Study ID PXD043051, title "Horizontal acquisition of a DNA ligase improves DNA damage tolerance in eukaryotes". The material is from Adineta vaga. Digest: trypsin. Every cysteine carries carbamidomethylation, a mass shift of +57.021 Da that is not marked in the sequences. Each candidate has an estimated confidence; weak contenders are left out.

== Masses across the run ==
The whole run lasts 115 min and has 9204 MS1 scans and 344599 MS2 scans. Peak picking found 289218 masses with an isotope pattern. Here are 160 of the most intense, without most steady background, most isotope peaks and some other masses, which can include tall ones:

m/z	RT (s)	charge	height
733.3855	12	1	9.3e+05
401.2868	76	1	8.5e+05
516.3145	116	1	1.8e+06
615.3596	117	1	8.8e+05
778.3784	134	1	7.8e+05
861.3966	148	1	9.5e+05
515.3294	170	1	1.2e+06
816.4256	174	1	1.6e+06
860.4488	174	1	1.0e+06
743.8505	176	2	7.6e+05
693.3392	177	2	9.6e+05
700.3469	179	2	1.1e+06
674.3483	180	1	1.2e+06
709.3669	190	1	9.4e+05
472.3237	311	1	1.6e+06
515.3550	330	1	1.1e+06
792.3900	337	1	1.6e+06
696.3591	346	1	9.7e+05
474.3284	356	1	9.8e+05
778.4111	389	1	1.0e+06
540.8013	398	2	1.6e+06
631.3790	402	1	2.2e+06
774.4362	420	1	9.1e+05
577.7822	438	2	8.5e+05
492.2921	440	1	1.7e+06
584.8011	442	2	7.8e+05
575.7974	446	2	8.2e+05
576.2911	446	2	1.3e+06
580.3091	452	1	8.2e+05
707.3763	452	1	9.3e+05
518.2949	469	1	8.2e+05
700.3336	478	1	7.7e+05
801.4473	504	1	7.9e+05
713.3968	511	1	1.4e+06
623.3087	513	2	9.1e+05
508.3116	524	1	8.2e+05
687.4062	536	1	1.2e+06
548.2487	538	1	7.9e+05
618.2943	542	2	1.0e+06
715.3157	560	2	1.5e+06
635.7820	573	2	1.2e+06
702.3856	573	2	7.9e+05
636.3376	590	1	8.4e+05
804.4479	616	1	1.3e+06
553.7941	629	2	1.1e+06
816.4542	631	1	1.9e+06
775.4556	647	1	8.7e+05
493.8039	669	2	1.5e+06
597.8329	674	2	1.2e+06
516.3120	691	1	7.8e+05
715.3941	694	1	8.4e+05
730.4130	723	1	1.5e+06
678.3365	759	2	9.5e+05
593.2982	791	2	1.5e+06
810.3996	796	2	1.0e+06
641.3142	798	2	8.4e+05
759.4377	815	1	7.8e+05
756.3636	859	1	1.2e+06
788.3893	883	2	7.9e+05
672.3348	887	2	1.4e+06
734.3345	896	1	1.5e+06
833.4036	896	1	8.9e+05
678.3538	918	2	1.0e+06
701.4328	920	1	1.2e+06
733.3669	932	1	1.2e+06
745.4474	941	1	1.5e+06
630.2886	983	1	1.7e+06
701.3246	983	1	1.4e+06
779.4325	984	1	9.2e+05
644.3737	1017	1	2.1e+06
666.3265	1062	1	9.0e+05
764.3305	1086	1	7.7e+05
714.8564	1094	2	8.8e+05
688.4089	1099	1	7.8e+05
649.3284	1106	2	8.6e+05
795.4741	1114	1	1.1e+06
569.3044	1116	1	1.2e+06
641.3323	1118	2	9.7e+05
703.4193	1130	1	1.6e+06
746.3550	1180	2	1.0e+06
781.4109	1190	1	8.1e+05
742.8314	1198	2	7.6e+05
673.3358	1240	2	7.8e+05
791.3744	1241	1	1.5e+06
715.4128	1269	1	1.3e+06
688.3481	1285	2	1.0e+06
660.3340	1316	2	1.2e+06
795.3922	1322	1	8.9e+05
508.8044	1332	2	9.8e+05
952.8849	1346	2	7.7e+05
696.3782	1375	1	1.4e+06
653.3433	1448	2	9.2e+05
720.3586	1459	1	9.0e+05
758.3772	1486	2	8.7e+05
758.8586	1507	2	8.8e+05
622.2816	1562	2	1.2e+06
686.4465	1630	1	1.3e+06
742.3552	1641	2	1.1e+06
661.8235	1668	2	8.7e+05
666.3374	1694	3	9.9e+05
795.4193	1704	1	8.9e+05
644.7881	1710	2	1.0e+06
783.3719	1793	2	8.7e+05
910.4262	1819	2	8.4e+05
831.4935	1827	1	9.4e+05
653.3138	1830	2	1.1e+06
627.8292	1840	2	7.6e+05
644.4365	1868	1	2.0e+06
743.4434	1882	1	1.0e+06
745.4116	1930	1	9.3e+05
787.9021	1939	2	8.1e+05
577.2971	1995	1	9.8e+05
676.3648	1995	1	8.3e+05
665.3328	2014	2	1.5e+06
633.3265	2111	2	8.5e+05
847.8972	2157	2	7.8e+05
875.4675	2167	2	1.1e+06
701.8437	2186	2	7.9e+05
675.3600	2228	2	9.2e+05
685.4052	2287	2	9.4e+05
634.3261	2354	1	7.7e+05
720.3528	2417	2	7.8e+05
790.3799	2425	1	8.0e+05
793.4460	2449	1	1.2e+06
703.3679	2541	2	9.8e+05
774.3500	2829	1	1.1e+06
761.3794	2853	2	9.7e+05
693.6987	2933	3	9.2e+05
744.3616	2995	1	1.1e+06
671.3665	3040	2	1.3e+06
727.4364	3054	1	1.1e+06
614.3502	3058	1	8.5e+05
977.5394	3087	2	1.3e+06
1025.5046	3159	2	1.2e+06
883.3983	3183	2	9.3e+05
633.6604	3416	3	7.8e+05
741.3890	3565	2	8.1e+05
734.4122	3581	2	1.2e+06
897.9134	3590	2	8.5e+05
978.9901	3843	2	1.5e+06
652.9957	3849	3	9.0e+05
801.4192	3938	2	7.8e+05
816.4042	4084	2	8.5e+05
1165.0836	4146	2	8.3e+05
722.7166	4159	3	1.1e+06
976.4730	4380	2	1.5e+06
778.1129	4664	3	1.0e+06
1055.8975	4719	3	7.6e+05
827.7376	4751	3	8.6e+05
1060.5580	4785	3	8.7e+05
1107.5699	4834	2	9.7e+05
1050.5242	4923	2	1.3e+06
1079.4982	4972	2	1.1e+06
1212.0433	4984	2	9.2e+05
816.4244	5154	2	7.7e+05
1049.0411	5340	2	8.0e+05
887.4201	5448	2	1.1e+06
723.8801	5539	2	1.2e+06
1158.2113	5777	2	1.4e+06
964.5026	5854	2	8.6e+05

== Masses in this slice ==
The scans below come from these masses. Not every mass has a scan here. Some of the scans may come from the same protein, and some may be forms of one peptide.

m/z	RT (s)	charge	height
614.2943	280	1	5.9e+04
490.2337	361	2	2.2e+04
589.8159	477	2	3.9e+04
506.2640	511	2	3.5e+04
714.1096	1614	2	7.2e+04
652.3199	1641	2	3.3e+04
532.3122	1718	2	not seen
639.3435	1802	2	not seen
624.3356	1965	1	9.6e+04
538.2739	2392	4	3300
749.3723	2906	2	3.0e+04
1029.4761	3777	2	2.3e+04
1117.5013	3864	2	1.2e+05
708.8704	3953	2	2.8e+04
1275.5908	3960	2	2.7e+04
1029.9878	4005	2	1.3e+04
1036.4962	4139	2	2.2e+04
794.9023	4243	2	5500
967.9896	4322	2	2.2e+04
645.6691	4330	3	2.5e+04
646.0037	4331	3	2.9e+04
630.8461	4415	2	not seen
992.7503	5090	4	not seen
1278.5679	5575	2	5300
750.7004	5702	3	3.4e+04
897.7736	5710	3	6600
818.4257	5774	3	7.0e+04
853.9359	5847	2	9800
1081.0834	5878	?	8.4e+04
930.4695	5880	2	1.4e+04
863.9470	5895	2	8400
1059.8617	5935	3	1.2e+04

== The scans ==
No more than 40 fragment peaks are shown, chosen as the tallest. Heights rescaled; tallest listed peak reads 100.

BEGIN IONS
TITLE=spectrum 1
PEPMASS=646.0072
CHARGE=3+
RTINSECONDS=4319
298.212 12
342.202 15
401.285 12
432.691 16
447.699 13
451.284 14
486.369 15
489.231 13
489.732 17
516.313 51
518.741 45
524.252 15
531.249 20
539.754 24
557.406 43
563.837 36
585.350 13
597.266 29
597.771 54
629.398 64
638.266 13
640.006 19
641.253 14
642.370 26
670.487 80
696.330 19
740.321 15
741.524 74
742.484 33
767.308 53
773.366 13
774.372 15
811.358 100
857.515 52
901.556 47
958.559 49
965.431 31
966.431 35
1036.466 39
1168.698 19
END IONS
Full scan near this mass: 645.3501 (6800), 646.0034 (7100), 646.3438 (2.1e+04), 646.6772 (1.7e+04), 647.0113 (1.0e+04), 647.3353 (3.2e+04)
Top candidate: YAHEHEPITN[Deamidated]LIDIIR at M+1 90%
From: Malic enzyme (XAT740_LOCUS18627, A0A814PGU1, Adineta ricciae)
Matched peaks: 342.20 [internal N[Deamidated]LI]; 401.29 [y3]; 432.69 [b7 2+]; 489.23 [b8 2+]; 489.73 [b8 2+ iso1]; 516.31 [y4]; 539.75 [b9 2+]; 597.27 [b10 2+]; 597.77 [b10 2+ iso1]; 629.40 [y5]; 638.27 [b5]; 640.01 [p-NH3 3+]; 742.48 [y6]; 767.31 [b6]; 857.52 [y7]; 958.56 [y8]; 1168.70 [y10]

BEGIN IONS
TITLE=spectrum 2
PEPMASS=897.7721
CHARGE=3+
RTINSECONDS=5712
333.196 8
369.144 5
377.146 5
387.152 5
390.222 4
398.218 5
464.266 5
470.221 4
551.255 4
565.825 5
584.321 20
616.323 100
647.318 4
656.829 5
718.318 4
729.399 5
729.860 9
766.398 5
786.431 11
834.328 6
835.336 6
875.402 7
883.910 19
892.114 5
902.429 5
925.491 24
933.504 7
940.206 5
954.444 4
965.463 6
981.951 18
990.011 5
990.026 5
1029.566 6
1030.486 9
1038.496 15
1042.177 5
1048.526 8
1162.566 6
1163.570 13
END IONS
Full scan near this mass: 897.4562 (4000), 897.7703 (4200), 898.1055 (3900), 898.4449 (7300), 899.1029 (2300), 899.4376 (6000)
Top candidate: not identified

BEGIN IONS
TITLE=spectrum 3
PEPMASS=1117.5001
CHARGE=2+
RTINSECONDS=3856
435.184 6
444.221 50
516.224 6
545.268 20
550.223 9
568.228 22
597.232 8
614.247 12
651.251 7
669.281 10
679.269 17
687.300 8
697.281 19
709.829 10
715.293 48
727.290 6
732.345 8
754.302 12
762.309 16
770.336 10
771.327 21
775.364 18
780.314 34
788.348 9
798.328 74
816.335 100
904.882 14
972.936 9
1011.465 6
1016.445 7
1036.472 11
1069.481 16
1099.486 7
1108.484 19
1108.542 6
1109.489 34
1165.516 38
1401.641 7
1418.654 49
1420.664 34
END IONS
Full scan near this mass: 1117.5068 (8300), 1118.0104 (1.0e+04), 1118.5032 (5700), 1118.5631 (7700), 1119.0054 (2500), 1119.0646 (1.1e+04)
Top candidate: TTSYDFTPGVEFNETTPDGR 99%
From: Lipocalin/cytosolic fatty-acid binding domain-containing protein (BJG266_LOCUS12914, A0A814CN89, Adineta steineri)
Matched peaks: 435.18 [b4-H2O]; 444.22 [y4]; 545.27 [y5]; 550.22 [b5-H2O]; 568.23 [b5]; 687.30 [a6]; 697.28 [b6-H2O]; 709.83 [y13 2+]; 715.29 [b6]; 775.36 [y7]; 788.35 [a7]; 798.33 [b7-H2O]; 816.34 [b7]; 972.94 [y17 2+]; 1016.45 [y18 2+]; 1036.47 [y9]; 1069.48 [b10]; 1108.48 [p-H2O 2+]; 1165.52 [y10]; 1401.64 [y13-NH3]; 1418.65 [y13]

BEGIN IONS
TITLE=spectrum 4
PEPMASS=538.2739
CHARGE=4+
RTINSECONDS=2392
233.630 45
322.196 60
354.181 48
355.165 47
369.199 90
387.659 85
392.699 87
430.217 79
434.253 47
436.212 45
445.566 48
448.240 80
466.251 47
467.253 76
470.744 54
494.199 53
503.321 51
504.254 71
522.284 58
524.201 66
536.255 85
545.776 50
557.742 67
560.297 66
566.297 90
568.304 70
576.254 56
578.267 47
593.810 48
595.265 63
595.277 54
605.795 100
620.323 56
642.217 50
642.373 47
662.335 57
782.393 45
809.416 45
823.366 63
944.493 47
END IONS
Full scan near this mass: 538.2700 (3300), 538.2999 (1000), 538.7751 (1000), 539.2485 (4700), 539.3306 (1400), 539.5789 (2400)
Top candidate: HHIDPVTHCLLPYTPHGR 55%
From: Cytochrome b5 domain-containing protein 1 (IZO911_LOCUS19684, A0A814JKM0, Adineta steineri), if the peptide is right
Matched peaks: 233.63 [y4 2+]; 369.20 [y3]; 448.24 [y4-H2O]; 466.25 [y4]; 605.80 [b10 2+]; 662.34 [b11 2+]; 782.39 [b7-H2O]; 809.42 [y7-H2O]

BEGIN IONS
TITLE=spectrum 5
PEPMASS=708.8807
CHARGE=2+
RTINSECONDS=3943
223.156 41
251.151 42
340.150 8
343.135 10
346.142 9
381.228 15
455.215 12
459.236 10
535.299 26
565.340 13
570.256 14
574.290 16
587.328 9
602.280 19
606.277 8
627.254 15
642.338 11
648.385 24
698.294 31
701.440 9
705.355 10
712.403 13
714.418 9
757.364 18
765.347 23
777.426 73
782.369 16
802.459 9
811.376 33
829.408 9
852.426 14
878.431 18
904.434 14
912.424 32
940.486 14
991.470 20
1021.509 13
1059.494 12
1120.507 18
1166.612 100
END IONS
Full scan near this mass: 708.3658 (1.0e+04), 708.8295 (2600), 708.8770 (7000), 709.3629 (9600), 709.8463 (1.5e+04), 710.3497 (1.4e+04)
Top candidate: HIPDELFYLAAK 90%
From: Malic enzyme (XAT740_LOCUS18627, A0A814PGU1, Adineta ricciae)
Matched peaks: 223.16 [a2]; 251.15 [b2]; 455.22 [internal IPDE]; 565.34 [y5]; 602.28 [internal PDELF]; 705.36 [b6]; 712.40 [y6]; 765.35 [internal PDELFY]; 852.43 [b7]; 1166.61 [y10]

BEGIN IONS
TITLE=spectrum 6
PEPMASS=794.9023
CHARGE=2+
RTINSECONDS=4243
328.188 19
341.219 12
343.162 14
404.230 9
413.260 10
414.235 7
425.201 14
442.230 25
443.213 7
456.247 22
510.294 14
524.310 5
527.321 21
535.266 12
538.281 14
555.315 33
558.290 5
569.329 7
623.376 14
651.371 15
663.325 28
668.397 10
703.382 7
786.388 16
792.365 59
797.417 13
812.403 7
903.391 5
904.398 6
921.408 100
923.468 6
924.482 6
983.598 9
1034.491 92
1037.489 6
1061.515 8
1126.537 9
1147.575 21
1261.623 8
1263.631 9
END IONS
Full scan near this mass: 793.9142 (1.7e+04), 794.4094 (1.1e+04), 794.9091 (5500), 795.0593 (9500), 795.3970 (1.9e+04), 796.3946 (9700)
Top candidate: VDLNLLEEQMTQR 99%
From: NADP-dependent oxidoreductase domain-containing protein (EDS130_LOCUS951, A0A813N1M4, Adineta ricciae)
Matched peaks: 328.19 [b3]; 341.22 [internal LNL]; 343.16 [internal DLN]; 404.23 [y3]; 414.24 [a4]; 425.20 [b4-NH3]; 442.23 [b4]; 456.25 [internal DLNL]; 527.32 [a5]; 535.27 [y4]; 538.28 [b5-NH3]; 555.32 [b5]; 651.37 [b6-NH3]; 663.33 [y5]; 668.40 [b6]; 786.39 [p-NH3 2+]; 792.37 [y6]; 903.39 [y7-H2O]; 904.40 [y7-H2O iso1]; 921.41 [y7]; 1034.49 [y8]; 1147.58 [y9]; 1261.62 [y10]

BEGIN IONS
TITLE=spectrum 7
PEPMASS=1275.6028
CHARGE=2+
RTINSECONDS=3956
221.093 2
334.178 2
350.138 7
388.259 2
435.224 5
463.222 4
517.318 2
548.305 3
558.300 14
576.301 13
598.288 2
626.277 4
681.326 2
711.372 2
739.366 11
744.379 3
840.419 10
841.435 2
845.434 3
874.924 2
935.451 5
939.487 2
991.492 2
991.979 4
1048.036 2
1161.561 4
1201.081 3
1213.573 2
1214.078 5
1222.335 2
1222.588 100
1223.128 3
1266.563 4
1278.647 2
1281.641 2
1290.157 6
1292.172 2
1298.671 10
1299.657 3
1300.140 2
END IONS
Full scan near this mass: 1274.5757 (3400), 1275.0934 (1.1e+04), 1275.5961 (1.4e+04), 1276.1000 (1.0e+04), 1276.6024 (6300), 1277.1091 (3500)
Top candidate: unknown

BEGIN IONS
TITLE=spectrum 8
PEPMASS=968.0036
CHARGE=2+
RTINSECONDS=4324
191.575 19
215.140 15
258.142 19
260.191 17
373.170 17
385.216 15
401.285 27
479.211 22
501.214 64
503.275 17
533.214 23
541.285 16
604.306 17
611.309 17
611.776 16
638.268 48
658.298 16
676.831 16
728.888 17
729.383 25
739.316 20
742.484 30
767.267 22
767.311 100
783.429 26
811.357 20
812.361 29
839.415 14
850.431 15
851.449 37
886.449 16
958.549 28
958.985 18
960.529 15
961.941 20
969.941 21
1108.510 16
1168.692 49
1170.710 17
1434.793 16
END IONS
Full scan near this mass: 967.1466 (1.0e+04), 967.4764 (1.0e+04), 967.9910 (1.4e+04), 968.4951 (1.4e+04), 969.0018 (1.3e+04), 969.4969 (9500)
Top candidate: YAHEHEPITN[Deamidated]LIDIIR 85%
From: Malic enzyme (XAT740_LOCUS18627, A0A814PGU1, Adineta ricciae)
Matched peaks: 401.29 [y3]; 501.21 [b4]; 533.21 [internal HEHE]; 638.27 [b5]; 739.32 [a6]; 742.48 [y6]; 767.31 [b6]; 958.55 [y8]; 958.99 [p-H2O 2+]; 1168.69 [y10]; 1434.79 [y12]

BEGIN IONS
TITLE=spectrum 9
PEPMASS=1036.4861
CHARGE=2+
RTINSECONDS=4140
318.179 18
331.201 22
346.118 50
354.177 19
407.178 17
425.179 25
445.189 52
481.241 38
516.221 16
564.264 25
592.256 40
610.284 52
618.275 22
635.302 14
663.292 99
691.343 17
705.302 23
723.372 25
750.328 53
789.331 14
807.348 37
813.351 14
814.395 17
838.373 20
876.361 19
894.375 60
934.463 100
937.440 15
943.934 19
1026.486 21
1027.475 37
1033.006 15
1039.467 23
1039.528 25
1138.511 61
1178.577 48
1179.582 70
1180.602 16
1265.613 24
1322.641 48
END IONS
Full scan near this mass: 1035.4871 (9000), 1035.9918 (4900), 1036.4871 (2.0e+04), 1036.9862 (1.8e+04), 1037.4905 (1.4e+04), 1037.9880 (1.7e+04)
Top candidate: GQCVFASGSPFPNVE[Methyl]YNGK 30%
From: Malic enzyme (XAT740_LOCUS18627, A0A814PGU1, Adineta ricciae), if the peptide is right
Matched peaks: 318.18 [y3]; 346.12 [b3]; 407.18 [internal CVF]; 445.19 [b4]; 481.24 [y4]; 564.26 [a5]; 592.26 [b5]; 635.30 [a6]; 663.29 [b6]; 723.37 [y6]; 750.33 [b7]; 789.33 [b8-H2O]; 807.35 [b8]; 814.40 [y15 2+]; 876.36 [b9-H2O]; 894.38 [b9]; 934.46 [y8]; 943.93 [y17 2+]; 1027.48 [p-H2O 2+]; 1138.51 [b11]; 1178.58 [y10]; 1179.58 [y10 iso1]; 1265.61 [y11]; 1322.64 [y12]

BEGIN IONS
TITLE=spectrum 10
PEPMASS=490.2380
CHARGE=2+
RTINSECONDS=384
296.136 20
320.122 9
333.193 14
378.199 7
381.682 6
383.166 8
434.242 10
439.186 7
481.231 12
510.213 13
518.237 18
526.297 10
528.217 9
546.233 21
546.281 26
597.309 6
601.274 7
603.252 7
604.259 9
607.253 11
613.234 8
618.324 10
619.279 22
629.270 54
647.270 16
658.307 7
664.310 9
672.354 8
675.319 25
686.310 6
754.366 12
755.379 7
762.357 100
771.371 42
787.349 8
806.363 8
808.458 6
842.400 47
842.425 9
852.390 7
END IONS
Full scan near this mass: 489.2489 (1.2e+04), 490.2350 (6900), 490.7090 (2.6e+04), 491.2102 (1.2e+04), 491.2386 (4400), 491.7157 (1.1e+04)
Top candidate: HASSYTWK 99%
From: Cytochrome b5 domain-containing protein 1 (IZO911_LOCUS19684, A0A814JKM0, Adineta steineri)
Matched peaks: 296.14 [b3]; 333.19 [y2]; 383.17 [b4]; 434.24 [y3]; 439.19 [internal SSYT]; 481.23 [p-H2O 2+]; 518.24 [a5]; 528.22 [b5-H2O]; 546.23 [b5]; 597.31 [y4]; 629.27 [b6-H2O]; 647.27 [b6]; 771.37 [y6]; 842.40 [y7]

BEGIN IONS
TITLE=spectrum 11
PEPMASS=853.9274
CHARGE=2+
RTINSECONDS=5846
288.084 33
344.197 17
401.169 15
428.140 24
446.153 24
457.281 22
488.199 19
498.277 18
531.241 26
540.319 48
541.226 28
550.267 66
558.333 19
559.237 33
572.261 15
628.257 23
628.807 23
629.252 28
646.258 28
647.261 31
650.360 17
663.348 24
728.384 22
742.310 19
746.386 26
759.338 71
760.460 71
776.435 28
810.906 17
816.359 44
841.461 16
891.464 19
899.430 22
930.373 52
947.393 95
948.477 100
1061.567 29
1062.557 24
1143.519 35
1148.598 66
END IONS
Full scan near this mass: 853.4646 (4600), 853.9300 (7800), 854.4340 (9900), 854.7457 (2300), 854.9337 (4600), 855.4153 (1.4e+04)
Top candidate: ICEENLGMPVIFTLA 90%
From: RWD domain-containing protein (IZO911_LOCUS8076, A0A815NQ78, Adineta steineri)
Matched peaks: 457.28 [internal PVIF]; 558.33 [internal PVIFT]; 646.26 [b5]; 742.31 [b6-NH3]; 759.34 [b6]; 760.46 [y7]; 816.36 [b7]; 930.37 [b8-NH3]; 947.39 [b8]; 1143.52 [b10]

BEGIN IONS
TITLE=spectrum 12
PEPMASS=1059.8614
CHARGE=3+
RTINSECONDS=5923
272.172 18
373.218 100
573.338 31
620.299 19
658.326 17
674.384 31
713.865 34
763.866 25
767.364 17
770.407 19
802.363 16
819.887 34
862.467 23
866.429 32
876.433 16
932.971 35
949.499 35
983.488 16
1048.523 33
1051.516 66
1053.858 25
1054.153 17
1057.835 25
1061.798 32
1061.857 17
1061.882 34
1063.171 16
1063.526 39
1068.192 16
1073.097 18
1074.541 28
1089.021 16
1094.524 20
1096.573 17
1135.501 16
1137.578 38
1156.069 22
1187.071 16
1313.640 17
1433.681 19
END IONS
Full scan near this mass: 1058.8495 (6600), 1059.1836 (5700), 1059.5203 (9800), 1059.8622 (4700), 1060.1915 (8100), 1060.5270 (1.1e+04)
Top candidate: none found

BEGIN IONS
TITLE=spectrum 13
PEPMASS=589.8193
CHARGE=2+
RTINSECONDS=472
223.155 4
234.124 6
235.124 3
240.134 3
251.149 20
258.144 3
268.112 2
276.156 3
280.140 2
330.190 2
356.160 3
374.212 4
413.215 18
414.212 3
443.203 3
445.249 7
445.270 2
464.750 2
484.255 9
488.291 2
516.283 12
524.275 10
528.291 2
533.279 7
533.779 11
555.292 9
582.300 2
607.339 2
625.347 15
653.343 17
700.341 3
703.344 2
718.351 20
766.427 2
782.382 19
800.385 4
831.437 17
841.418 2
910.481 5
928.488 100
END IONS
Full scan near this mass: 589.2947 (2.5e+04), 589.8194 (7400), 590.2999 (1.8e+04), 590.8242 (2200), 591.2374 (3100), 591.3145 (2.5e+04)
Top candidate: no confident match

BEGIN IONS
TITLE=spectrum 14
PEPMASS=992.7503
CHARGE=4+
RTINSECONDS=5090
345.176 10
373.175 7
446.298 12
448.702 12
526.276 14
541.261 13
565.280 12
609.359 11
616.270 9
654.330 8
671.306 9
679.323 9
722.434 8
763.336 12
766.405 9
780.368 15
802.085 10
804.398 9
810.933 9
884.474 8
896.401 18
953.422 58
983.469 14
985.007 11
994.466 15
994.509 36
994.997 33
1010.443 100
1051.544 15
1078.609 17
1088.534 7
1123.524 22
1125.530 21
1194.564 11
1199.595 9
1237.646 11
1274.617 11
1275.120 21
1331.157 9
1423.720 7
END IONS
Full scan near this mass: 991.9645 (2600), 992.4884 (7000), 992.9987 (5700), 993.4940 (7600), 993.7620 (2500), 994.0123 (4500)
Top candidate: no peptide assigned
Some peaks fit a peptide that may have been co-isolated: AFFQANTQGAEVLYSLVK [z=2] - 446.30 [y4]; 565.28 [b5]; 609.36 [y5]; 679.32 [b6]; 780.37 [b7]; 1078.61 [y10]

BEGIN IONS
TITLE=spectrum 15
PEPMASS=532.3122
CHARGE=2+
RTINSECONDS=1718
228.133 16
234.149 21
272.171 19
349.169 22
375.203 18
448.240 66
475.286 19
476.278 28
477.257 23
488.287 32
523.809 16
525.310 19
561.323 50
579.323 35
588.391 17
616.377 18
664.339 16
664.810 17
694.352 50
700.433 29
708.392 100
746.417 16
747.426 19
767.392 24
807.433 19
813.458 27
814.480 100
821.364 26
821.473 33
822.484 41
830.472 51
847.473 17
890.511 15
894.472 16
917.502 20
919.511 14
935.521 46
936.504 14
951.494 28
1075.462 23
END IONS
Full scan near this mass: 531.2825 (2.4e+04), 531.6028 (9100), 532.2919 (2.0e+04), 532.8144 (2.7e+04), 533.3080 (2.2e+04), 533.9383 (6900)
Top candidate: KNIFLVDSK 99%
From: Malic enzyme (XAT740_LOCUS18627, A0A814PGU1, Adineta ricciae)
Matched peaks: 234.15 [y2]; 349.17 [y3]; 375.20 [internal NIF]; 448.24 [y4]; 488.29 [internal NIFL]; 561.32 [y5]; 616.38 [b5]; 708.39 [y6]; 813.46 [b7-NH3]; 821.47 [y7]; 830.47 [b7]; 917.50 [b8]; 935.52 [y8]

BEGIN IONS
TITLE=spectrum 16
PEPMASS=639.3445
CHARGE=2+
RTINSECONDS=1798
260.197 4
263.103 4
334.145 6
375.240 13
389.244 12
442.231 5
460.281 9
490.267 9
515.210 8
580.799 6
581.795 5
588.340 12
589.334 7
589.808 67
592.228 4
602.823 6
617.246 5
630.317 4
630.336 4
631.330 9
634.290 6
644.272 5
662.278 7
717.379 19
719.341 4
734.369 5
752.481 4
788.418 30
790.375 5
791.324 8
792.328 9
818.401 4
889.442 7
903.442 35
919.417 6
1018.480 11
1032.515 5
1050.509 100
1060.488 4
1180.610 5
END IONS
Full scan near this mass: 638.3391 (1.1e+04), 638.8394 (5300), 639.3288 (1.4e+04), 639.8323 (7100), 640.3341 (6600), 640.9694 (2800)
Top candidate: VKFDAEQAELK 99%
From: RWD domain-containing protein (IZO911_LOCUS8076, A0A815NQ78, Adineta steineri)
Matched peaks: 260.20 [y2]; 263.10 [internal FD]; 375.24 [b3]; 389.24 [y3]; 442.23 [internal QAEL]; 460.28 [y4]; 490.27 [b4]; 580.80 [y10-H2O 2+]; 588.34 [y5]; 589.81 [y10 2+]; 630.34 [p-H2O 2+]; 717.38 [y6]; 788.42 [y7]; 818.40 [b7]; 889.44 [b8]; 903.44 [y8]; 1018.48 [b9]; 1032.52 [y9-H2O]; 1050.51 [y9]

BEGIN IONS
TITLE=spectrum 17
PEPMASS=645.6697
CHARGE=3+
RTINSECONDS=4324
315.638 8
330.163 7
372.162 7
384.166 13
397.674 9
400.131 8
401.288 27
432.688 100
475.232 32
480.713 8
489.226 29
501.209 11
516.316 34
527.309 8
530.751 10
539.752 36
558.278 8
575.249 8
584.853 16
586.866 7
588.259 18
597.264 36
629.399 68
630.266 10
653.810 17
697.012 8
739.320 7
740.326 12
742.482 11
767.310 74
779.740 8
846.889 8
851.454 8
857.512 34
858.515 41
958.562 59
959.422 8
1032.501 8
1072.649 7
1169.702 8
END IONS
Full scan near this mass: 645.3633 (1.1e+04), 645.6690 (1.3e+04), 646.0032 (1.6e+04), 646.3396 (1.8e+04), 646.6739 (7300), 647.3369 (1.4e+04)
The same neutral mass as scan 8, at another charge and at about the same time. Shared peaks include scan 8's b4, b6, y3, y6 and y8.
Top candidate: YAHEHEPITN[Deamidated]LIDIIR 99%
From: Malic enzyme (XAT740_LOCUS18627, A0A814PGU1, Adineta ricciae)
Matched peaks: 372.16 [b3]; 384.17 [b6 2+]; 401.29 [y3]; 432.69 [b7 2+]; 489.23 [b8 2+]; 501.21 [b4]; 516.32 [y4]; 530.75 [b9-H2O 2+]; 539.75 [b9 2+]; 584.85 [y10 2+]; 588.26 [b10-H2O 2+]; 597.26 [b10 2+]; 629.40 [y5]; 653.81 [b11 2+]; 739.32 [a6]; 742.48 [y6]; 767.31 [b6]; 857.51 [y7]; 958.56 [y8]; 959.42 [b8-H2O]

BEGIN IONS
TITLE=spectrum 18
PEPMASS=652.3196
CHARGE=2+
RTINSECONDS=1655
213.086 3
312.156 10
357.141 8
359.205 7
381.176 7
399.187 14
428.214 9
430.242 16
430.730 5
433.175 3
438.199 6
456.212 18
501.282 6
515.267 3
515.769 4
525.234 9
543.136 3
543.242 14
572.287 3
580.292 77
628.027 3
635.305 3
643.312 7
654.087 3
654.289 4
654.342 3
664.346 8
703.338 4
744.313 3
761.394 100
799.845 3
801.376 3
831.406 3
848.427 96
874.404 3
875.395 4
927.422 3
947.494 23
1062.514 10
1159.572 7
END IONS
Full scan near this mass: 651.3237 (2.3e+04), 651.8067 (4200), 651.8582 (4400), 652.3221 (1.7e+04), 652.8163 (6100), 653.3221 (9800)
Top candidate: GSPDVSPYAAPSR 99%
From: Alpha/beta hydrolase fold-3 domain-containing protein (BJG266_LOCUS27559, A0A814XCX0, Adineta steineri)
Matched peaks: 213.09 [internal PD]; 312.16 [internal PDV]; 357.14 [b4]; 359.21 [y3]; 399.19 [internal SPDV]; 428.21 [a5]; 430.24 [y4]; 438.20 [b5-H2O]; 456.21 [b5]; 501.28 [y5]; 525.23 [b6-H2O]; 543.24 [b6]; 580.29 [y11 2+]; 643.31 [p-H2O 2+]; 664.35 [y6]; 761.39 [y7]; 831.41 [y8-NH3]; 848.43 [y8]; 874.40 [b9]; 927.42 [b10-H2O]; 947.49 [y9]; 1062.51 [y10]; 1159.57 [y11]

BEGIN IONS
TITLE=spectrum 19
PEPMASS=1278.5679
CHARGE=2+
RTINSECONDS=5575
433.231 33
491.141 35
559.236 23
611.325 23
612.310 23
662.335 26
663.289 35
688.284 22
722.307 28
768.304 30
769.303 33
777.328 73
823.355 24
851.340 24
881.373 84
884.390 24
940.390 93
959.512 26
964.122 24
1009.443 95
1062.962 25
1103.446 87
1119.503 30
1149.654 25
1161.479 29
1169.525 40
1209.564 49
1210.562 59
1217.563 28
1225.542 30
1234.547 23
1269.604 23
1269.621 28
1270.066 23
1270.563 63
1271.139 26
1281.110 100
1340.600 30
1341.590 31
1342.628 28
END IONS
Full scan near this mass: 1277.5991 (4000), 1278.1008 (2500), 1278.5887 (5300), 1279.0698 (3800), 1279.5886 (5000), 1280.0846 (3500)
Top candidate: MRDDSYLQSIMLYYNDDLTEA 99%
From: Cytochrome b5 domain-containing protein 1 (IZO911_LOCUS19684, A0A814JKM0, Adineta steineri)
Matched peaks: 433.23 [y4]; 663.29 [y6]; 768.30 [b6]; 777.33 [y7]; 881.37 [b7]; 940.39 [y8]; 1009.44 [b8]; 1103.45 [y9]; 1169.53 [b19 2+]; 1209.56 [b10]; 1210.56 [b10 iso1]; 1225.54 [b20-NH3 2+]; 1270.07 [p-NH3 2+]; 1270.56 [p-NH3 2+ iso1]; 1340.60 [b11]

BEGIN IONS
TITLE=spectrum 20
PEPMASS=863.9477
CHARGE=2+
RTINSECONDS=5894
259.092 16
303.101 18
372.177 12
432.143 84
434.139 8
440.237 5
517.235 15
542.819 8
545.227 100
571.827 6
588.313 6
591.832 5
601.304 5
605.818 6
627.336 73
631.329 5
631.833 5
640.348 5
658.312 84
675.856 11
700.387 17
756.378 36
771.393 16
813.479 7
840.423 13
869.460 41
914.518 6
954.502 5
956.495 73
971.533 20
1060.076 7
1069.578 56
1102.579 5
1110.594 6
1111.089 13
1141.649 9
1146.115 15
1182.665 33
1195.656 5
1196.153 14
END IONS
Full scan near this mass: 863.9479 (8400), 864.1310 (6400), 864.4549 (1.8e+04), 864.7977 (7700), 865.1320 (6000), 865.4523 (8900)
Top candidate: [Acetyl]-MEEIILSLEPAFHR 99%
From: RETREG1-3/ARL6IP-like N-terminal reticulon-homology domain-containing protein (XAT740_LOCUS24280, A0A814XDN9, Adineta ricciae)
Matched peaks: 259.09 [internal EE]; 303.10 [b2]; 372.18 [internal EEI]; 432.14 [b3]; 517.24 [a4]; 545.23 [b4]; 591.83 [y10 2+]; 627.34 [y5]; 658.31 [b5]; 756.38 [y6]; 771.39 [b6]; 840.42 [b7-H2O]; 869.46 [y7]; 956.50 [y8]; 1069.58 [y9]; 1182.67 [y10]

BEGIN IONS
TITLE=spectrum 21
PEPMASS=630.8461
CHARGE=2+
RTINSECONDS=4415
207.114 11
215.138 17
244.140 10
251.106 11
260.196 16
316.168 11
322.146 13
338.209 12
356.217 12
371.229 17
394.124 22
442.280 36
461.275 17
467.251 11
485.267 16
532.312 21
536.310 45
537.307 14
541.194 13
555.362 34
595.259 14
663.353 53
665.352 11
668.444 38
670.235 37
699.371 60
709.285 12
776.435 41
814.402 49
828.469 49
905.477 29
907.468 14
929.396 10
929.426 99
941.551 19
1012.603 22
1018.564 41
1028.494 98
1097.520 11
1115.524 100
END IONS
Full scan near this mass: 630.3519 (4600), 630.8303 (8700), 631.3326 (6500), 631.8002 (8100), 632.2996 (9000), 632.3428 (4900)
Top candidate: EILELMASINK 99%
From: Malic enzyme (XAT740_LOCUS18627, A0A814PGU1, Adineta ricciae)
Matched peaks: 215.14 [a2]; 316.17 [internal LMA]; 338.21 [b3-H2O]; 356.22 [b3]; 461.28 [y4]; 467.25 [b4-H2O]; 485.27 [b4]; 532.31 [y5]; 663.35 [y6]; 776.44 [y7]; 905.48 [y8]; 1018.56 [y9]

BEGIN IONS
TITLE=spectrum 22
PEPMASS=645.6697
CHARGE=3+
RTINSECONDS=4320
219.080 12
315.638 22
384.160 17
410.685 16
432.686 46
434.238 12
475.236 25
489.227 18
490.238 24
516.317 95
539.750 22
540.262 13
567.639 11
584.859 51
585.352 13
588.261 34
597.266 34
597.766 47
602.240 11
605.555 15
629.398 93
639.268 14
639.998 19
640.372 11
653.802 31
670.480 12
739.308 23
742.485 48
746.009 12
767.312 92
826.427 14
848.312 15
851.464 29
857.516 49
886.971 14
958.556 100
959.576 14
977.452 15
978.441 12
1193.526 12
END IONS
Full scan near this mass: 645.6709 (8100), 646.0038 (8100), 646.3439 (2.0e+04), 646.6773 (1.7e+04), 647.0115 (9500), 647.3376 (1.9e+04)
Same precursor as scan 17 and at about the same time. Shared peaks include scan 17's b10 2+, b11 2+, y4, y5, y6, y7, y8 and y10 2+.
Top candidate: YAHEHEPITN[Deamidated]LIDIIR 90%
From: Malic enzyme (XAT740_LOCUS18627, A0A814PGU1, Adineta ricciae)
Matched peaks: 384.16 [b6 2+]; 432.69 [b7 2+]; 489.23 [b8 2+]; 516.32 [y4]; 539.75 [b9 2+]; 567.64 [y14 3+]; 584.86 [y10 2+]; 588.26 [b10-H2O 2+]; 597.27 [b10 2+]; 597.77 [b10 2+ iso1]; 629.40 [y5]; 640.00 [p-NH3 3+]; 640.37 [y11-H2O 2+]; 653.80 [b11 2+]; 742.49 [y6]; 767.31 [b6]; 857.52 [y7]; 958.56 [y8]; 977.45 [b8]; 1193.53 [b10]

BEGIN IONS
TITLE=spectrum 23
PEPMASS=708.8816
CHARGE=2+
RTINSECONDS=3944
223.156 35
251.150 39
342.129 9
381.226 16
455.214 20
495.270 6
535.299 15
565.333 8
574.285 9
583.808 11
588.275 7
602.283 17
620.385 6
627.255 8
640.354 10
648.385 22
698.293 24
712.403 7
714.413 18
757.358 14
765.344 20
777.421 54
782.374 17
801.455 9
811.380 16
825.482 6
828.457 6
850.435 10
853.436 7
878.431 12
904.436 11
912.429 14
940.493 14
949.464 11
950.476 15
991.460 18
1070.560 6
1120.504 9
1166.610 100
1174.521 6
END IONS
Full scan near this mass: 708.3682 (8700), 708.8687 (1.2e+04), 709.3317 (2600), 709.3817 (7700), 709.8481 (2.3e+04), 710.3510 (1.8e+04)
Same precursor as scan 5 and at about the same time. The peaks in common include that scan's b2, y5, y6 and y10.
Top candidate: HIPDELFYLAAK 90%
From: Malic enzyme (XAT740_LOCUS18627, A0A814PGU1, Adineta ricciae)
Matched peaks: 223.16 [a2]; 251.15 [b2]; 342.13 [internal PDE]; 455.21 [internal IPDE]; 565.33 [y5]; 583.81 [y10 2+]; 602.28 [internal PDELF]; 640.35 [y11 2+]; 712.40 [y6]; 765.34 [internal PDELFY]; 825.48 [y7]; 1166.61 [y10]

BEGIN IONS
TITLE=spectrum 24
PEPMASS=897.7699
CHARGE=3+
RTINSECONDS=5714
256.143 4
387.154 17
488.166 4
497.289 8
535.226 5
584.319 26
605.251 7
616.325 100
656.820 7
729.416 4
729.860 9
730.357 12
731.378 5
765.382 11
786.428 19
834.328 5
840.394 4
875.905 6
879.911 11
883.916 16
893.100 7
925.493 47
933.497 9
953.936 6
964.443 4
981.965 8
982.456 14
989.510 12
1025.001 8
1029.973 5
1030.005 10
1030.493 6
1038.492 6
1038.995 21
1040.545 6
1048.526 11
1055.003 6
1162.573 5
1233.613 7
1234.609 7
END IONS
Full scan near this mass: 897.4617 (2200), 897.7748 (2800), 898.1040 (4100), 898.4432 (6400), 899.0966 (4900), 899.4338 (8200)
Top candidate: FIH[Oxidation]VAPPFPSSDFANDFGIPWWK 20%; else FIHVAPP[Oxidation]FPSSDFANDFGIPWWK 5%; else FIHVAP[Oxidation]PFPSSDFANDFGIPWWK 5%
Positional isomers that this scan does not fully resolve.
From: a variant or close relative of Cytochrome b5 domain-containing protein 1 (IZO911_LOCUS19684, A0A814JKM0, Adineta steineri), if the peptide is right
Matched peaks for the leading candidate: 387.15 [internal PSSD]; 584.32 [b5]; 616.33 [y4]; 729.42 [y5]; 729.86 [b13 2+]; 730.36 [b13 2+ iso1]; 765.38 [b14 2+]; 786.43 [y6]; 879.91 [b16 2+]; 883.92 [y15 2+]; 925.49 [b8]; 933.50 [y7]; 981.97 [b18 2+]; 1029.97 [b19-NH3 2+]; 1038.49 [b19 2+]; 1048.53 [y8]; 1162.57 [y9]; 1233.61 [y10]; 1234.61 [y10 iso1]

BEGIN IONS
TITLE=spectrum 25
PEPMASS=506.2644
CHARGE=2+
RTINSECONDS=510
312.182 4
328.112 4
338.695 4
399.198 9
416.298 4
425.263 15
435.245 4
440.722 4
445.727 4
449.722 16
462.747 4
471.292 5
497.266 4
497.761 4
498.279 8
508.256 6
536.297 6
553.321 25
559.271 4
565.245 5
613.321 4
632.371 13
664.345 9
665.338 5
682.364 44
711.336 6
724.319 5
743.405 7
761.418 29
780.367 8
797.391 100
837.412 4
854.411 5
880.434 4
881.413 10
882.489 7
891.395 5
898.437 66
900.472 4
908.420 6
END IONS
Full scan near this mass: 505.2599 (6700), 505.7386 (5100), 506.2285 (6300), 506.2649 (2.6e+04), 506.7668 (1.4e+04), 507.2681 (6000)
Top candidate: LTDEQLHR 99%
From: Alpha/beta hydrolase fold-3 domain-containing protein (BJG266_LOCUS27559, A0A814XCX0, Adineta steineri)
Matched peaks: 312.18 [y2]; 399.20 [y6 2+]; 425.26 [y3]; 440.72 [y7-H2O 2+]; 449.72 [y7 2+]; 497.27 [p-H2O 2+]; 508.26 [internal EQLH]; 536.30 [y4-NH3]; 553.32 [y4]; 665.34 [y5-NH3]; 682.36 [y5]; 780.37 [y6-NH3]; 797.39 [y6]; 837.41 [b7]; 880.43 [y7-H2O]; 881.41 [y7-NH3]; 898.44 [y7]

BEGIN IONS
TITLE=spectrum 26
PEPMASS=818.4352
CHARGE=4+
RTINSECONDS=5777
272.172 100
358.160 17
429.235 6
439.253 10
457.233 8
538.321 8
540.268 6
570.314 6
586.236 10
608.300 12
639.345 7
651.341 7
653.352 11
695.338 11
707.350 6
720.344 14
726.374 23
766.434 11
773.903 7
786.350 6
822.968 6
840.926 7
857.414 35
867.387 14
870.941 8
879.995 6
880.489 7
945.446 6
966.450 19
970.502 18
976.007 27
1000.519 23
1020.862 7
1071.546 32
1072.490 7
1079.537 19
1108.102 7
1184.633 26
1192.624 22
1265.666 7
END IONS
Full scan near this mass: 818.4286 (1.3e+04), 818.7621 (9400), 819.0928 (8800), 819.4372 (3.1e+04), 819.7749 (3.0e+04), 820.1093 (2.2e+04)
Top candidate: LVEEHSGDVLLKPIIDVAGLDISHWFDPR 90%
From: Cytochrome b5 domain-containing protein 1 (IZO911_LOCUS19684, A0A814JKM0, Adineta steineri)
Matched peaks: 272.17 [y2]; 358.16 [internal VEE]; 429.24 [internal LDIS]; 439.25 [internal PIID]; 538.32 [internal PIIDV]; 540.27 [b10 2+]; 608.30 [b5]; 695.34 [b6]; 707.35 [y12 2+]; 720.34 [y5]; 857.41 [y6]; 867.39 [b8]; 870.94 [y15 2+]; 880.00 [b16 2+]; 880.49 [b16 2+ iso1]; 966.45 [b9]; 976.01 [y17 2+]; 1000.52 [b27 3+]; 1079.54 [b10]; 1192.62 [b11]

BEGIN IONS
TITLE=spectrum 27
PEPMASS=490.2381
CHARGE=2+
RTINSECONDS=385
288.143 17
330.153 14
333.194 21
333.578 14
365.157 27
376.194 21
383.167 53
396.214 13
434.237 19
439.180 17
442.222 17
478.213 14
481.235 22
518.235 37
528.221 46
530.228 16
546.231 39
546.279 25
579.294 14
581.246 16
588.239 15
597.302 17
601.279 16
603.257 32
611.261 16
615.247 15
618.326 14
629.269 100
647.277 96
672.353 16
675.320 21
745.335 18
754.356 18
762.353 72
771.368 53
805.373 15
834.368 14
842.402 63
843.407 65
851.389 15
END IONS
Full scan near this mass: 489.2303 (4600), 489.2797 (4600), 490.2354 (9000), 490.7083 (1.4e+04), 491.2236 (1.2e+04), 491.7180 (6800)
The same precursor as scan 10 and at about the same time. Recurring here: that scan's b4, b5, b6, y2, y3, y4, y6 and y7.
Top candidate: HASSYTWK 99%
From: Cytochrome b5 domain-containing protein 1 (IZO911_LOCUS19684, A0A814JKM0, Adineta steineri)
Matched peaks: 333.19 [y2]; 365.16 [b4-H2O]; 383.17 [b4]; 434.24 [y3]; 439.18 [internal SSYT]; 481.24 [p-H2O 2+]; 518.24 [a5]; 528.22 [b5-H2O]; 546.23 [b5]; 579.29 [y4-H2O]; 597.30 [y4]; 629.27 [b6-H2O]; 647.28 [b6]; 771.37 [y6]; 842.40 [y7]; 843.41 [y7 iso1]

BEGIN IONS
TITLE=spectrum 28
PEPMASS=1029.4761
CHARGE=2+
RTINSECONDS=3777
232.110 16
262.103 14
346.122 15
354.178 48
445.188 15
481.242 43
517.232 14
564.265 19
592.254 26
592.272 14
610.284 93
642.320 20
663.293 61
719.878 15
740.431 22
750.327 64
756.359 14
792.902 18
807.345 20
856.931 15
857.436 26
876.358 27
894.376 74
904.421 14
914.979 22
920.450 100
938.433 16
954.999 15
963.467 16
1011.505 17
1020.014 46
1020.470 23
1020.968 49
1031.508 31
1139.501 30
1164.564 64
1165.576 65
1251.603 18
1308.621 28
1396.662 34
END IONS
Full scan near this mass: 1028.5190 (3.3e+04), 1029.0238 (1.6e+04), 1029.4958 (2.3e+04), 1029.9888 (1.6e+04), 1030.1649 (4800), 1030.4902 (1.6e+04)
Top candidate: GQCVFASGSPFPNVEYNGK 99%
From: Malic enzyme (XAT740_LOCUS18627, A0A814PGU1, Adineta ricciae)
Matched peaks: 346.12 [b3]; 445.19 [b4]; 481.24 [y4]; 564.27 [a5]; 592.25 [b5]; 592.27 [y5-H2O]; 610.28 [y5]; 663.29 [b6]; 750.33 [b7]; 807.35 [b8]; 856.93 [y16 2+]; 857.44 [y16 2+ iso1]; 876.36 [b9-H2O]; 894.38 [b9]; 920.45 [y8]; 1020.47 [p-H2O 2+]; 1020.97 [p-NH3 2+]; 1164.56 [y10]; 1165.58 [y10 iso1]; 1251.60 [y11]; 1308.62 [y12]

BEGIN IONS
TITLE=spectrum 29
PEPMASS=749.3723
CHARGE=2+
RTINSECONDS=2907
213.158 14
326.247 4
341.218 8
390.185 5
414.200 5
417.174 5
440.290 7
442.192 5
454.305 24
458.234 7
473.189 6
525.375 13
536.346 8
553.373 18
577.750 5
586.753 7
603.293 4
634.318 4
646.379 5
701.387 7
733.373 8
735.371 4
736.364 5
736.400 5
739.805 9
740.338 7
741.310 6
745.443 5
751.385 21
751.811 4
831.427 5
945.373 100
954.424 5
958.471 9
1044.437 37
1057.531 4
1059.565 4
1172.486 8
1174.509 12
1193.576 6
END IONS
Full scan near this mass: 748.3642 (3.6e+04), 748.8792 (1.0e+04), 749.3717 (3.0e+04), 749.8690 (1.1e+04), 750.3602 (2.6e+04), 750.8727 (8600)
Top candidate: VIIQVPDCDGPER 90%
From: K Homology domain-containing protein (JYZ213_LOCUS21176, A0A814P002, Adineta steineri)
Matched peaks: 213.16 [b2]; 326.25 [b3]; 341.22 [internal IQV]; 454.31 [b4]; 458.23 [y4]; 473.19 [y8 2+]; 525.38 [a5]; 536.35 [b5-NH3]; 553.37 [b5]; 577.75 [y10-H2O 2+]; 586.75 [y10 2+]; 945.37 [y8]; 1044.44 [y9]; 1172.49 [y10]

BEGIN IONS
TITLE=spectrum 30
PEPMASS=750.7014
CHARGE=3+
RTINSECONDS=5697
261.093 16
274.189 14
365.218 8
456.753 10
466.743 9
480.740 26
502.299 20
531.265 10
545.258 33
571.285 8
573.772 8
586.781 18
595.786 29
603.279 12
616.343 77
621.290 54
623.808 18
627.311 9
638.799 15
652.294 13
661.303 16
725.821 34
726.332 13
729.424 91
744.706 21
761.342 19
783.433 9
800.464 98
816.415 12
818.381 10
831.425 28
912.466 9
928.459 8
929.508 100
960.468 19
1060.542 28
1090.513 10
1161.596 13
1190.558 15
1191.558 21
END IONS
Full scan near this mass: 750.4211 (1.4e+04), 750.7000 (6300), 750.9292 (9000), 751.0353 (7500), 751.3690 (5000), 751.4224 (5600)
Top candidate: FDKETPIEETMEALNDLVR 99%
From: NADP-dependent oxidoreductase domain-containing protein (EDS130_LOCUS951, A0A813N1M4, Adineta ricciae)
Matched peaks: 261.09 [internal ME]; 274.19 [y2]; 365.22 [y6 2+]; 480.74 [b8 2+]; 502.30 [y4]; 545.26 [b9 2+]; 586.78 [b10-H2O 2+]; 595.79 [b10 2+]; 603.28 [b5-H2O]; 616.34 [y5]; 621.29 [b5]; 652.29 [b11-H2O 2+]; 661.30 [b11 2+]; 725.82 [b12 2+]; 729.42 [y6]; 744.71 [p-H2O 3+]; 761.34 [b13 2+]; 783.43 [y7-NH3]; 800.46 [y7]; 831.43 [b7]; 929.51 [y8]; 960.47 [b8]; 1060.54 [y9]; 1161.60 [y10]; 1190.56 [b10]; 1191.56 [b10 iso1]

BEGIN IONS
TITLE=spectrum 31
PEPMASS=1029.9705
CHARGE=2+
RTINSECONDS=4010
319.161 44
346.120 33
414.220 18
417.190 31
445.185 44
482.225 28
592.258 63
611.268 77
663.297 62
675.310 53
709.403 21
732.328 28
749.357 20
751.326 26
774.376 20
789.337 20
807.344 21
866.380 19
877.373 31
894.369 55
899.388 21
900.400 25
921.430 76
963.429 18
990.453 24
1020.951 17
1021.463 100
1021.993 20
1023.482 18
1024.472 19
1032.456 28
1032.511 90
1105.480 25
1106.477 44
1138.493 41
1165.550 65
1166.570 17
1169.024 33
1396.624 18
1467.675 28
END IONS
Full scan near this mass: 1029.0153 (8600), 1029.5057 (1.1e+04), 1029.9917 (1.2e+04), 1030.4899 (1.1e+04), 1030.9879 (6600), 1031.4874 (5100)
Compared with scan 28, the neutral mass is about 0.99 Da heavier. The peaks in common include scan 28's b3, b4, b5, b6, b8 and b9. Shifted by that mass: that scan's y4 to 482.23, y5 to 611.27, y8 to 921.43, y10 to 1165.55.
Top candidate: GQCVFASGSPFPNVEYN[Deamidated]GK 90%
From: Malic enzyme (XAT740_LOCUS18627, A0A814PGU1, Adineta ricciae)
Matched peaks: 319.16 [y3]; 346.12 [b3]; 417.19 [a4]; 445.19 [b4]; 482.23 [y4]; 592.26 [b5]; 611.27 [y5]; 663.30 [b6]; 789.34 [b8-H2O]; 807.34 [b8]; 866.38 [a9]; 894.37 [b9]; 921.43 [y8]; 1020.95 [p-H2O 2+]; 1021.46 [p-NH3 2+]; 1138.49 [b11]; 1165.55 [y10]; 1396.62 [y13]; 1467.68 [y14]

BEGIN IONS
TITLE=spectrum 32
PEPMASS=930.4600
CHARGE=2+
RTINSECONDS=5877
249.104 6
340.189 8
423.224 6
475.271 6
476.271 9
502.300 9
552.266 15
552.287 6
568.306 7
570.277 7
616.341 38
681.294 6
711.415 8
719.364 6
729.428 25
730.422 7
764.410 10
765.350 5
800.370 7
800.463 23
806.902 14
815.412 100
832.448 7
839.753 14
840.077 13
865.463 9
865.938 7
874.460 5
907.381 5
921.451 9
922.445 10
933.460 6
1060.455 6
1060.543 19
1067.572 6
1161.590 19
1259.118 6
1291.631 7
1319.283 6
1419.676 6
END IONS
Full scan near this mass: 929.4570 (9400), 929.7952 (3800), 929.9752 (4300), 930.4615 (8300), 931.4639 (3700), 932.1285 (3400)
Compared with scan 30, the neutral mass is about 390.18 Da lighter. Shared peaks include that scan's y4, y5, y6, y7, y9 and y10. Moved by the same mass: scan 30's b8 to 570.28 (b5 here), b10 to 800.37 (b7 here).
Top candidate: ETPIEETMEALNDLVR 99%
From: NADP-dependent oxidoreductase domain-containing protein (EDS130_LOCUS951, A0A813N1M4, Adineta ricciae)
Matched peaks: 340.19 [internal PIE]; 423.22 [b4-H2O]; 502.30 [y4]; 552.27 [b5-H2O]; 570.28 [b5]; 616.34 [y5]; 711.42 [y6-H2O]; 729.43 [y6]; 800.37 [b7]; 800.46 [y7]; 806.90 [y14-NH3 2+]; 815.41 [y14 2+]; 865.94 [y15 2+]; 921.45 [p-H2O 2+]; 1060.46 [b9]; 1060.54 [y9]; 1161.59 [y10]; 1419.68 [y12]

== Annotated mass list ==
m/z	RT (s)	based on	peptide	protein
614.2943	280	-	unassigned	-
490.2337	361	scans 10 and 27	HASSYTWK	Cytochrome b5 domain-containing protein 1 (A0A814JKM0)
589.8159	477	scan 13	unassigned	-
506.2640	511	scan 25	LTDEQLHR	Alpha/beta hydrolase fold-3 domain-containing protein (A0A814XCX0)
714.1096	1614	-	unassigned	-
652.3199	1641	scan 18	GSPDVSPYAAPSR	Alpha/beta hydrolase fold-3 domain-containing protein (A0A814XCX0)
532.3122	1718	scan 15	KNIFLVDSK	Malic enzyme (A0A814PGU1)
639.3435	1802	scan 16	VKFDAEQAELK	RWD domain-containing protein (A0A815NQ78)
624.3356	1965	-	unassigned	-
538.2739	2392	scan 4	HHIDPVTHCLLPYTPHGR (uncertain)	Cytochrome b5 domain-containing protein 1 (A0A814JKM0), if the peptide is right
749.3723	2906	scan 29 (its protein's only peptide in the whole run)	VIIQVPDCDGPER	K Homology domain-containing protein (A0A814P002) (rests on one peptide)
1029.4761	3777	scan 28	GQCVFASGSPFPNVEYNGK	Malic enzyme (A0A814PGU1)
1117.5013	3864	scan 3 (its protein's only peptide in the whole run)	TTSYDFTPGVEFNETTPDGR	Lipocalin/cytosolic fatty-acid binding domain-containing protein (A0A814CN89) (rests on one peptide)
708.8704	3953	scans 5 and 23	HIPDELFYLAAK	Malic enzyme (A0A814PGU1)
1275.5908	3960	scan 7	unassigned	-
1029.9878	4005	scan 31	GQCVFASGSPFPNVEYN[Deamidated]GK	Malic enzyme (A0A814PGU1)
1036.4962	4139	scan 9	GQCVFASGSPFPNVE[Methyl]YNGK (only a guess)	Malic enzyme (A0A814PGU1), if the peptide is right
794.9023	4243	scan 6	VDLNLLEEQMTQR	NADP-dependent oxidoreductase domain-containing protein (A0A813N1M4)
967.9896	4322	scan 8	YAHEHEPITN[Deamidated]LIDIIR	Malic enzyme (A0A814PGU1)
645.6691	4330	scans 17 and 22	YAHEHEPITN[Deamidated]LIDIIR	Malic enzyme (A0A814PGU1)
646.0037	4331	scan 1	YAHEHEPITN[Deamidated]LIDIIR at M+1	Malic enzyme (A0A814PGU1)
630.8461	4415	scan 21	EILELMASINK	Malic enzyme (A0A814PGU1)
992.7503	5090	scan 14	unassigned	-
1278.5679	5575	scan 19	MRDDSYLQSIMLYYNDDLTEA	Cytochrome b5 domain-containing protein 1 (A0A814JKM0)
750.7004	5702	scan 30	FDKETPIEETMEALNDLVR	NADP-dependent oxidoreductase domain-containing protein (A0A813N1M4)
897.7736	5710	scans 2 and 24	FIH[Oxidation]VAPPFPSSDFANDFGIPWWK (only a guess)	a variant or close relative of Cytochrome b5 domain-containing protein 1 (A0A814JKM0), if the peptide is right
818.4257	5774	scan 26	LVEEHSGDVLLKPIIDVAGLDISHWFDPR	Cytochrome b5 domain-containing protein 1 (A0A814JKM0)
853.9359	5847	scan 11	ICEENLGMPVIFTLA	RWD domain-containing protein (A0A815NQ78)
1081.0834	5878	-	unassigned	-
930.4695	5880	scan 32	ETPIEETMEALNDLVR	NADP-dependent oxidoreductase domain-containing protein (A0A813N1M4)
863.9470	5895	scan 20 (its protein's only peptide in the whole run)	[Acetyl]-MEEIILSLEPAFHR	RETREG1-3/ARL6IP-like N-terminal reticulon-homology domain-containing protein (A0A814XDN9) (rests on one peptide)
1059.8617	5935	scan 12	unassigned	-

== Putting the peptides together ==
- Scans 1, 5, 8, 15, 17, 21, 22, 23, 28 and 31: 5 peptides of Malic enzyme (XAT740_LOCUS18627, A0A814PGU1, Adineta ricciae). These scans cover residues 360-368, 387-402, 422-432, 459-477 and 504-515 of its 599 residues. Scan 9 may belong here too.
- Scans 6, 30 and 32: 3 peptides of NADP-dependent oxidoreductase domain-containing protein (EDS130_LOCUS951, A0A813N1M4, Adineta ricciae). These scans cover residues 381-399 and 529-541 of its 682 residues.
- Scans 10, 19, 26 and 27: 3 peptides of Cytochrome b5 domain-containing protein 1 (IZO911_LOCUS19684, A0A814JKM0, Adineta steineri). These scans cover residues 37-65, 161-168 and 197-217 of its 217 residues. Scans 4 and 24 may belong here too.
- Scans 11 and 16: 2 peptides of RWD domain-containing protein (IZO911_LOCUS8076, A0A815NQ78, Adineta steineri). These scans cover residues 89-103 and 155-165 of its 236 residues.
- Scans 18 and 25: 2 peptides of Alpha/beta hydrolase fold-3 domain-containing protein (BJG266_LOCUS27559, A0A814XCX0, Adineta steineri). These scans cover residues 47-54 and 241-253 of its 333 residues.